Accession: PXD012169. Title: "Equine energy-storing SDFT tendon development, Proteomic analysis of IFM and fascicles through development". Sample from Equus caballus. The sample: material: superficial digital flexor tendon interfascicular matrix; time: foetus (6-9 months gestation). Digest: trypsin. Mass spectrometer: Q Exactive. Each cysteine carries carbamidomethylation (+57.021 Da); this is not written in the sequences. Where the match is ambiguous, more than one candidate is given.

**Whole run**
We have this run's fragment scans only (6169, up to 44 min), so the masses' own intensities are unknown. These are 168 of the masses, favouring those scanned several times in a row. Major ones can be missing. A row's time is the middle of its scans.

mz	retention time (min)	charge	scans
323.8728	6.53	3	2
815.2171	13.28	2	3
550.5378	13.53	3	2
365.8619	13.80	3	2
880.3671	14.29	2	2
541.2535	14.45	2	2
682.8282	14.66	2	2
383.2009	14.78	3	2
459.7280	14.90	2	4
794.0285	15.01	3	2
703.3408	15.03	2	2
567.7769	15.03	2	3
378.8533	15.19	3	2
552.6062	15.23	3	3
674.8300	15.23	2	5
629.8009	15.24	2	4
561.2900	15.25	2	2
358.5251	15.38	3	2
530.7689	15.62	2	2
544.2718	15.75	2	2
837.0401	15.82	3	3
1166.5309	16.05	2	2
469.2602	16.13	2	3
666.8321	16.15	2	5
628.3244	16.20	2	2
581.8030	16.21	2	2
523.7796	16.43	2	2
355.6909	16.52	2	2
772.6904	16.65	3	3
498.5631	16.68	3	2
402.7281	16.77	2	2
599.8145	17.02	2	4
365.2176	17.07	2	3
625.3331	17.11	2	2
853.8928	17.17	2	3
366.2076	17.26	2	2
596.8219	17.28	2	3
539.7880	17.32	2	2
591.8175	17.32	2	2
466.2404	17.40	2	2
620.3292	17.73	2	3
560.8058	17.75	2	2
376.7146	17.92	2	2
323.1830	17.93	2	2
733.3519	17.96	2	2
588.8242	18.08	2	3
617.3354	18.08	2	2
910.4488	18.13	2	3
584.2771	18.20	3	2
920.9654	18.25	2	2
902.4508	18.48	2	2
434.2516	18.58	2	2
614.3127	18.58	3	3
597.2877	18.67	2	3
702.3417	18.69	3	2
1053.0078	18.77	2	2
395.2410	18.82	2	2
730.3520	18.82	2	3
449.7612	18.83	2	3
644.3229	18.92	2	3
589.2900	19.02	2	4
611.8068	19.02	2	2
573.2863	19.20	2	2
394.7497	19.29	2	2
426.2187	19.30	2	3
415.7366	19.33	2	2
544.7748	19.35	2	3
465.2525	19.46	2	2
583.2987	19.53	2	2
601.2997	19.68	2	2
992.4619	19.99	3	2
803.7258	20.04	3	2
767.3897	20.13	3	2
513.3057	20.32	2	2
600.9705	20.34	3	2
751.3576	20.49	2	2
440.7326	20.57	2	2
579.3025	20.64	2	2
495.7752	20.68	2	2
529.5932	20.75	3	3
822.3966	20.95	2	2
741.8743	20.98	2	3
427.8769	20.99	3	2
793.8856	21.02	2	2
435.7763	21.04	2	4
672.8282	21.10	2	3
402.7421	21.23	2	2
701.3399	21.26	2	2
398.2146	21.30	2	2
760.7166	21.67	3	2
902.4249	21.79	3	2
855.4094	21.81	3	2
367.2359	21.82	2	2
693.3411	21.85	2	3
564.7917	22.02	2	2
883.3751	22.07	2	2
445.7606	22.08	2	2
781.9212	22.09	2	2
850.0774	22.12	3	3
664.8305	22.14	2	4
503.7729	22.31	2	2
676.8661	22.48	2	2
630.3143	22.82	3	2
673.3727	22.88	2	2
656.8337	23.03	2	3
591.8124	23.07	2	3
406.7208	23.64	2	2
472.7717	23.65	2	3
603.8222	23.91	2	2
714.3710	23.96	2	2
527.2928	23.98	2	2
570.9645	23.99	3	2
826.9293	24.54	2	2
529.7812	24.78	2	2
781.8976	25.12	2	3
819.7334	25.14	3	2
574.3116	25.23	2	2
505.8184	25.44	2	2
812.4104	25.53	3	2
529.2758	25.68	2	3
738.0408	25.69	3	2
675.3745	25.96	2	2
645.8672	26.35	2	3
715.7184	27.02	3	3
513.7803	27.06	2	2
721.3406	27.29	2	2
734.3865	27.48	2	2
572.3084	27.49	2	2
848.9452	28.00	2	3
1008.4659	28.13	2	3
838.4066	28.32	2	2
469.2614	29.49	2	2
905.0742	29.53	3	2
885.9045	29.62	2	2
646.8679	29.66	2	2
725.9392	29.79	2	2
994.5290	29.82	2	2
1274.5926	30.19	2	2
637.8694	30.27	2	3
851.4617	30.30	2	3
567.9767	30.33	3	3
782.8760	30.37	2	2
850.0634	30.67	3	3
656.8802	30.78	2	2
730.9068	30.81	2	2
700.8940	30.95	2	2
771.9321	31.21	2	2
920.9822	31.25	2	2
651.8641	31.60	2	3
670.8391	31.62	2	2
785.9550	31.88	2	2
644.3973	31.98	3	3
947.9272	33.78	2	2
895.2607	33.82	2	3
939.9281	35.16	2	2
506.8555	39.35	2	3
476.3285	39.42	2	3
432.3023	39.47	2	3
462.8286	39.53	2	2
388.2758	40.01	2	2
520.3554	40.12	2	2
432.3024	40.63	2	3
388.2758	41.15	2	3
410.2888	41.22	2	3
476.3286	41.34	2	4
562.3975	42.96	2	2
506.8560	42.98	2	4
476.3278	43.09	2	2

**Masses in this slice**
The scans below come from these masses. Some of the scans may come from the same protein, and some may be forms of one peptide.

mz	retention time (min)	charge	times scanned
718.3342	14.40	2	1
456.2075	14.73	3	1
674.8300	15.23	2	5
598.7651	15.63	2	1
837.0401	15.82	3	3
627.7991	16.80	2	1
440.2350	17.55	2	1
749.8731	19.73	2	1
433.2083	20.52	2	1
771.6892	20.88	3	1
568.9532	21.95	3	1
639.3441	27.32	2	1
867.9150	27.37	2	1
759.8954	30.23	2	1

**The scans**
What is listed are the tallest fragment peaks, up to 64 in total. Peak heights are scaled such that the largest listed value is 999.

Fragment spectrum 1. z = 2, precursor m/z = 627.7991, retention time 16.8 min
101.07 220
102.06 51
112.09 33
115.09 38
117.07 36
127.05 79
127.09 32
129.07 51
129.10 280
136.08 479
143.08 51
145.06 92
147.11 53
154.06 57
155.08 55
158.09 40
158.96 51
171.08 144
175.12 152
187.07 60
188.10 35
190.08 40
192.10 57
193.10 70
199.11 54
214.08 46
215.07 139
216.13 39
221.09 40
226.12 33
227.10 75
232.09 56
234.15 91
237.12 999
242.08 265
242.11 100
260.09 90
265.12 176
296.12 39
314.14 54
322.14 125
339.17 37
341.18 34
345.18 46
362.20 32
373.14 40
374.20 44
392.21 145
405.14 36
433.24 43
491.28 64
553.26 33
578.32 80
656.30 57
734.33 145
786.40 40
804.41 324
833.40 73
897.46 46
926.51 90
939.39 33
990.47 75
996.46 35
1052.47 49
Identified fragments:
y1	147.11
y2	234.15
y4	392.21
y5	491.28
y6	578.32
y8	804.41
y10	990.47
b2	265.12
b3	322.14
y1-H2O	129.10
y2-H2O	216.13
y4-H2O	374.20
y7-H2O++	345.18
y8-H2O	786.40
a2	237.12
internal GE	187.07
internal YG-CO	193.10
internal EP-CO	199.11
internal YG	221.09
internal EP	227.10
internal PES-H2O	296.12
internal PES	314.14
Imm-E	102.06
Imm-Y	136.08
Possible sequences:
#1 TYGEPESVGTSK - almost certain, 99%
From: Emerin (A0A9L0S1Q6)

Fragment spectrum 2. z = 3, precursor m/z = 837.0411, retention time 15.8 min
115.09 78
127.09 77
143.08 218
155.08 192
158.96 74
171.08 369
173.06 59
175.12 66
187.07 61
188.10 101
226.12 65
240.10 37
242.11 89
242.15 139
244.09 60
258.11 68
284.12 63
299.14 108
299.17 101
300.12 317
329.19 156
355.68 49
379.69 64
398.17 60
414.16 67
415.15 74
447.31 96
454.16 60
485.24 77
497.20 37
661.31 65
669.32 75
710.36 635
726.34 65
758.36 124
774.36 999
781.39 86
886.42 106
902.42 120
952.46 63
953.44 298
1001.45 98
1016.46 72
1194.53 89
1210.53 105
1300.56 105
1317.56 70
Identified fragments:
y1	175.12
y3	329.19
y6	661.31
y7	774.36
y9	902.42
y10	1016.46
b2	173.06
b3	244.09
b5	398.17
b11	953.44
b14	1210.53
y7-CH4SO	710.36
y10-CH4SO	952.46
internal AGP	226.12
internal P[Oxidation]GS-H2O	240.10
internal AGP[Oxidation]	242.11
internal P[Oxidation]GS	258.11
internal PGE	284.12
internal P[Oxidation]GQ	299.14
internal GP[Oxidation]K	299.17
internal GEP[Oxidation]	300.12
Possible sequences:
#1 GDAGPAGP[Oxidation]KGEP[Oxidation]GSPGENGAP[Oxidation]GQM[Oxidation]GPR - less likely, 10%
#2 GDAGP[Oxidation]AGPKGEP[Oxidation]GSPGENGAP[Oxidation]GQM[Oxidation]GPR - less likely, 10%
#3 GDAGPAGP[Oxidation]KGEPGSP[Oxidation]GENGAP[Oxidation]GQM[Oxidation]GPR - less likely, 5%
#4 GDAGP[Oxidation]AGPKGEPGSP[Oxidation]GENGAP[Oxidation]GQM[Oxidation]GPR - less likely, 5%
Localization is not certain.
From: Collagen type I alpha 1 chain (COL1A1, A0A9L0RB71), if the peptide is right

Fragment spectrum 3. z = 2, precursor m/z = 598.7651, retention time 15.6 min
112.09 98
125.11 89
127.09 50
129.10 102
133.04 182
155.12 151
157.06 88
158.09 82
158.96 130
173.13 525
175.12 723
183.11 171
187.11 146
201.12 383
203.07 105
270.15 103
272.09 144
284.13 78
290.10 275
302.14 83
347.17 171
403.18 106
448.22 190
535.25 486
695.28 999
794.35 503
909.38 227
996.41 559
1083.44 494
Identified fragments:
y1	175.12
y3	347.17
y4	448.22
y5	535.25
y6	695.28
y7	794.35
y8	909.38
y9	996.41
y10	1083.44
b2	201.12
b4	403.18
y1-NH3	158.09
b2-H2O	183.11
b3-H2O	270.15
a2	173.13
internal SD	203.07
internal SSD-H2O	272.09
internal SDV-H2O	284.13
internal SSD	290.10
internal SDV	302.14
Imm-R-NH3	112.09
Imm-C(cam)	133.04
Possible sequences:
#1 LSSDVCSTGDR - almost certain, 99%
From: Cation-independent mannose-6-phosphate receptor (IGF2R, F6VWA8)

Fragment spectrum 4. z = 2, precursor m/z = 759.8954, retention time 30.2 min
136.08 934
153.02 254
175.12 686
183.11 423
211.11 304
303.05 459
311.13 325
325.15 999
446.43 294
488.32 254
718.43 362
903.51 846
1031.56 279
Identified fragments:
y1	175.12
y4	488.32
y6	718.43
y8	903.51
y9	1031.56
b2	211.11
b3	325.15
a2	183.11
Imm-Y	136.08
Possible sequences:
#1 [Gln->pyro-Glu]-QVNYQGQMVSLIR - almost certain, 99%
From: Calpain-1 catalytic subunit (CAPN1, A0A9L0T9Z7)

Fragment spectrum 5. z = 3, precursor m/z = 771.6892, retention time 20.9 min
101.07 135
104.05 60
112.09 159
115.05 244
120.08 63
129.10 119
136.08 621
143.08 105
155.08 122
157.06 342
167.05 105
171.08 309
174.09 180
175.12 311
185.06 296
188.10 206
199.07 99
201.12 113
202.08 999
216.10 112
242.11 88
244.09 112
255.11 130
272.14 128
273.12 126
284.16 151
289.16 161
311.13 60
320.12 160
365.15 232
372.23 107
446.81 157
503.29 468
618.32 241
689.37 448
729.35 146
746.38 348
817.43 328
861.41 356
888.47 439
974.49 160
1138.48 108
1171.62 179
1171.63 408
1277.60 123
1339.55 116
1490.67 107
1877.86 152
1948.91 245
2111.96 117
Identified fragments:
y1	175.12
y2	289.16
y4	503.29
y5	618.32
y6	746.38
y7	861.41
y8	974.49
y11	1277.60
y16	1877.86
y17	1948.91
y18	2111.96
b2	202.08
b3	365.15
b12	1339.55
y2-NH3	272.14
y6-NH3	729.35
b2-NH3	185.06
a2	174.09
internal DQ-CO	216.10
internal DQ	244.09
Imm-Q	101.07
Imm-M	104.05
Imm-R-NH3	112.09
Imm-Y	136.08
Possible sequences:
#1 SNYATMRPDSTDIDQDTINR - almost certain, 99%
From: Collagen alpha-2(VI) chain (COL6A2, A0A9L0T114)

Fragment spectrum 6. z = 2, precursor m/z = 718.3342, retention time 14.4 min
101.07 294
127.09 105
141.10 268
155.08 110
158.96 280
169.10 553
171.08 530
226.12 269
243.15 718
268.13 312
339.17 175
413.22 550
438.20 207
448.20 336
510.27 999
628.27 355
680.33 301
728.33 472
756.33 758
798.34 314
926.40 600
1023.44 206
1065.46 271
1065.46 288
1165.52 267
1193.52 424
Identified fragments:
y3	413.22
y10	1193.52
b2	243.15
b9	1023.44
y7-NH3++	438.20
b2-NH3	226.12
Possible sequences:
#1 NKDEGEVHNHEK - about even, 60%
From: Calcium uptake protein 1, mitochondrial (MICU1, A0A9L0SP74), if the peptide is right

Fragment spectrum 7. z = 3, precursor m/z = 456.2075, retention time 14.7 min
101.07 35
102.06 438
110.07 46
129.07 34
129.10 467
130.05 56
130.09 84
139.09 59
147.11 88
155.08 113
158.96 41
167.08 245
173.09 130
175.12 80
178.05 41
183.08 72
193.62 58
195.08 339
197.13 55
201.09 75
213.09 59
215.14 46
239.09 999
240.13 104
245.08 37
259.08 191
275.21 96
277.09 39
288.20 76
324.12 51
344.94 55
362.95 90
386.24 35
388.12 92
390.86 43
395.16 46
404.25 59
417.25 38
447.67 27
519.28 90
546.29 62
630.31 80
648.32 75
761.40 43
Identified fragments:
y1	147.11
y2	275.21
y3	404.25
y4	519.28
y5	648.32
y6	761.40
b2	277.09
y1-H2O	129.10
y1-NH3	130.09
y3-H2O	386.24
y3-H2O++	193.62
y5-H2O	630.31
b2-CH4SO	213.09
b2-H2O	259.08
b3-H2O	388.12
a1	102.06
Possible sequences:
#1 EM[Oxidation]EAELEDEKK - almost certain, 99%
From: Myosin-9 (MYH9, F6X485)

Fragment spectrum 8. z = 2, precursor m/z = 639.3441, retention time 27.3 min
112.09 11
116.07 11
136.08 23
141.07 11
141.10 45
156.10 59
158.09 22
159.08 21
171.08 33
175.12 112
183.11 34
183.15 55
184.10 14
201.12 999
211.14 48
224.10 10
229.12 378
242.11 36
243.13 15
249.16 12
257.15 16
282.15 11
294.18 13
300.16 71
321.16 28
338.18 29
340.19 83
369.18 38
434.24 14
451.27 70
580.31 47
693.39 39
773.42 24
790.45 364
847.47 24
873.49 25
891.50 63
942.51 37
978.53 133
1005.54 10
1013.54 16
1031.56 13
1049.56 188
Identified fragments:
y1	175.12
y2	338.18
y3	451.27
y4	580.31
y5	693.39
y6	790.45
y7	891.50
y8	978.53
y9	1049.56
b2	229.12
b3	300.16
y1-NH3	158.09
y2-NH3	321.16
y3-NH3	434.24
y6-NH3	773.42
y7-H2O	873.49
y9-H2O	1031.56
b3-H2O	282.15
b4-H2O	369.18
a2	201.12
internal AS-H2O	141.07
internal AS	159.08
internal PL-CO	183.15
internal PL	211.14
internal LE	243.13
internal PLE	340.19
Imm-R-NH3	112.09
Imm-Y	136.08
Possible sequences:
#1 DIASTPLELYR - almost certain, 99%
From: Collagen alpha-2(VI) chain (COL6A2, A0A9L0T114)

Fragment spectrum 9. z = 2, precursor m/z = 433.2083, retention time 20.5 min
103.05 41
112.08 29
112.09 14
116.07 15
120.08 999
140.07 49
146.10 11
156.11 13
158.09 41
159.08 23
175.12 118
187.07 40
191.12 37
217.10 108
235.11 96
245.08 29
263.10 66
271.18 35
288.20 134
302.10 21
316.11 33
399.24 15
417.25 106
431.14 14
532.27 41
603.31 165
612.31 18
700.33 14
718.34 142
Identified fragments:
y1	175.12
y2	288.20
y3	417.25
y4	532.27
y5	603.31
y6	718.34
b2	263.10
y1-NH3	158.09
y2-NH3	271.18
y3-H2O	399.24
y6-H2O	700.33
a2	235.11
internal DA-CO	159.08
internal DA	187.07
internal DE	245.08
internal DAD	302.10
internal ADE	316.11
internal DADE	431.14
Imm-R-NH3	112.09
Imm-F	120.08
Possible sequences:
#1 FDADELR - almost certain, 99%
From: Annexin A1 (ANXA1, Q8HZM6)

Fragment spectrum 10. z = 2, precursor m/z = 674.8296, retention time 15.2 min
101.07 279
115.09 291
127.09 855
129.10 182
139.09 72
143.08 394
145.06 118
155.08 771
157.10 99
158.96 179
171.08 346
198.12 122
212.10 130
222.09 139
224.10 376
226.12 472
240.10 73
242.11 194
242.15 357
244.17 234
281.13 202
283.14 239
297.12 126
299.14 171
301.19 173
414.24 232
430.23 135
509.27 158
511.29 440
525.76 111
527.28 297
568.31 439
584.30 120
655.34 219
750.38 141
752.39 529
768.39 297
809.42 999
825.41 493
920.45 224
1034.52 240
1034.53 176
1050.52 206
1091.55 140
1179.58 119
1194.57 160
Identified fragments:
y2	244.17
y3	301.19
y4	414.24
y5	511.29
y6	568.31
y7	655.34
y8	752.39
y9	809.42
y11	1050.52
y11++	525.76
b2	155.08
b3	242.11
b4	299.14
y1-H2O	129.10
y10-NH3	920.45
b3-H2O	224.10
b4-H2O	281.13
a2	127.09
internal GP[Oxidation]-CO	143.08
internal SG	145.06
internal GP[Oxidation]	171.08
internal QGP	283.14
Imm-Q	101.07
Possible sequences:
#1 GPSGP[Oxidation]QGPSGPP[Oxidation]GPK - more likely than not, 70%
#2 GPSGPQGP[Oxidation]SGPP[Oxidation]GPK - less likely, 5%
Localization is not certain.
From: Collagen type I alpha 1 chain (COL1A1, A0A9L0RB71), if the peptide is right

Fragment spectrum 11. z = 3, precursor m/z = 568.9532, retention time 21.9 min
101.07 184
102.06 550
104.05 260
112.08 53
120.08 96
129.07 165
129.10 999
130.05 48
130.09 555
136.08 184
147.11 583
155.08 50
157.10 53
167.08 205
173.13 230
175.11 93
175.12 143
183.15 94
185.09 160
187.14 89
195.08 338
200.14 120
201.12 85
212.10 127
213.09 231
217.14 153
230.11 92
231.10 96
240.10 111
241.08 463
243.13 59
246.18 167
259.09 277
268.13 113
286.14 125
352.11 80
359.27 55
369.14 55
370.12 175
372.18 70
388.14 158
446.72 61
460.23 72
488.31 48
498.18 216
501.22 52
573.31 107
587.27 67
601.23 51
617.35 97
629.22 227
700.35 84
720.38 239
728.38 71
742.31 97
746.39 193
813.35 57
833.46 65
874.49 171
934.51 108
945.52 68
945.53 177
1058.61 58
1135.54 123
Identified fragments:
y1	147.11
y2	246.18
y3	359.27
y4	488.31
y5	617.35
y6	746.39
y7	874.49
y8	945.52
y9	1058.61
y1-H2O	129.10
y1-NH3	130.09
y6-H2O	728.38
b2-H2O	240.10
b2-NH3	241.08
b3-H2O	369.14
b3-NH3	370.12
b4-H2O	498.18
b5-H2O	629.22
b6-H2O	742.31
b7-H2O	813.35
a1	101.07
a2	230.11
internal EEL	372.18
internal EEE	388.14
internal EEEL	501.22
Imm-E	102.06
Imm-M	104.05
Possible sequences:
#1 QEEEMIAKEEELVK - almost certain, 99%
From: Myosin-9 (MYH9, F6X485)

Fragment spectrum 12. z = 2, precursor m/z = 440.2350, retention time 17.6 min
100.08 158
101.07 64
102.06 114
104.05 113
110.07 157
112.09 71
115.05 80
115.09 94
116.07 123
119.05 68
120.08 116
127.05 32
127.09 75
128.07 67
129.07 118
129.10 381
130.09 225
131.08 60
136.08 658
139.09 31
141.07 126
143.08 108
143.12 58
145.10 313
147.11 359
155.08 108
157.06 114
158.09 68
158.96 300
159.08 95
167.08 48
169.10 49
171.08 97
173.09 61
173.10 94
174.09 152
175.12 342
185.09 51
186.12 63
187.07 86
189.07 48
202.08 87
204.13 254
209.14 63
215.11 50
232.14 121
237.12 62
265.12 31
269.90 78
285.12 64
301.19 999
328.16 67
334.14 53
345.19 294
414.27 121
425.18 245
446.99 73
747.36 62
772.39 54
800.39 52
Identified fragments:
y1	147.11
y2	204.13
y3	301.19
y4	414.27
b2	202.08
y1-H2O	129.10
y1-NH3	130.09
y2-H2O	186.12
b3-H2O	285.12
a2	174.09
Imm-Y	136.08
Possible sequences:
#1 NSTYLPGK - almost certain, 98%
From: Anion exchange protein (SLC4A1, Q2Z1P9)

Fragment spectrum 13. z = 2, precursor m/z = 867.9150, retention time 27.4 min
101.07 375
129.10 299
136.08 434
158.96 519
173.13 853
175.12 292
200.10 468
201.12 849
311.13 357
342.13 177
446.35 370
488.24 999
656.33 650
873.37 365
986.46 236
Identified fragments:
y4	488.24
y6	656.33
y8	873.37
y9	986.46
b2	201.12
y1-H2O	129.10
a2	173.13
internal AQ	200.10
internal PDE	342.13
Imm-Q	101.07
Imm-Y	136.08
Possible sequences:
#1 SIAQYWLGCPAPDEK - highly likely, 90%
From: Vitronectin (VTN, F6V881)

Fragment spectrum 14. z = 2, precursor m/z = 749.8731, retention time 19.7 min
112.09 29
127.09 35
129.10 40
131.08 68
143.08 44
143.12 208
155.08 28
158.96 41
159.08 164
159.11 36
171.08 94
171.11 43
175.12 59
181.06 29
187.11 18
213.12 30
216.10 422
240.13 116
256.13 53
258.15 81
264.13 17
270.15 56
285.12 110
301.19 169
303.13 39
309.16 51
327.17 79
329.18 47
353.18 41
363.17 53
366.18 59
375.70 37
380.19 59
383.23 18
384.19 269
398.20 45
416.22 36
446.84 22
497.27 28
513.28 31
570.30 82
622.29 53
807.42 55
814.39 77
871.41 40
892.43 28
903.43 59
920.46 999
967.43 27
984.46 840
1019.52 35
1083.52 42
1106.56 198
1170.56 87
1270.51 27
Identified fragments:
y1	175.12
y5	513.28
y6	570.30
y8	814.39
y9	871.41
y10	984.46
b2	159.08
b3	216.10
b4	329.18
b5	416.22
b12	1083.52
b13	1170.56
y9-CH4SO	807.42
y10-CH4SO	920.46
y10-NH3	967.43
y11-CH4SO	1019.52
y12-CH4SO	1106.56
b5-H2O	398.20
b6-H2O	497.27
a2	131.08
a4	301.19
internal GIS-H2O	240.13
internal GIS	258.15
internal VP[Oxidation]G	270.15
Imm-R-NH3	112.09
Possible sequences:
#1 SAGISVP[Oxidation]GPM[Oxidation]GPSGPR - about even, 45%
#2 SAGISVP[Oxidation]GP[Oxidation]MGPSGPR - less likely, 30%
Localization is not certain.
From: Collagen type I alpha 1 chain (COL1A1, A0A9L0RB71), if the peptide is right

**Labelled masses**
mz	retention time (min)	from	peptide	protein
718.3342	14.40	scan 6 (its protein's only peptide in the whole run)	NKDEGEVHNHEK (uncertain)	MICU1, if the peptide is right (rests on one peptide)
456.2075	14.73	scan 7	EM[Oxidation]EAELEDEKK	MYH9
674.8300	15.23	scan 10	GPSGP[Oxidation]QGPSGPP[Oxidation]GPK (uncertain)	COL1A1, if the peptide is right
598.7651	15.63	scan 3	LSSDVCSTGDR	IGF2R
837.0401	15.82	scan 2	GDAGPAGP[Oxidation]KGEP[Oxidation]GSPGENGAP[Oxidation]GQM[Oxidation]GPR (only a guess)	COL1A1, if the peptide is right
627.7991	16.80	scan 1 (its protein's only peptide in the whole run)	TYGEPESVGTSK	Emerin (A0A9L0S1Q6) (rests on one peptide)
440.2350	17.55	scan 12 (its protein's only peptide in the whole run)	NSTYLPGK	SLC4A1 (rests on one peptide)
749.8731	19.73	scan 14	SAGISVP[Oxidation]GPM[Oxidation]GPSGPR (only a guess)	COL1A1, if the peptide is right
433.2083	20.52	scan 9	FDADELR	ANXA1
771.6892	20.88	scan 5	SNYATMRPDSTDIDQDTINR	COL6A2
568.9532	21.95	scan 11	QEEEMIAKEEELVK	MYH9
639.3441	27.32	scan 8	DIASTPLELYR	COL6A2
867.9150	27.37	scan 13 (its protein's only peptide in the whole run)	SIAQYWLGCPAPDEK	VTN (rests on one peptide)
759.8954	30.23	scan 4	[Gln->pyro-Glu]-QVNYQGQMVSLIR	CAPN1

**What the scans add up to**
- Scans 5 and 8: 2 peptides of Collagen alpha-2(VI) chain (COL6A2, A0A9L0T114). These scans cover residues 198-228 of its 1014 residues.
- Scans 7 and 11: 2 peptides of Myosin-9 (MYH9, F6X485). These scans cover residues 864-877 and 1614-1624 of its 1981 residues.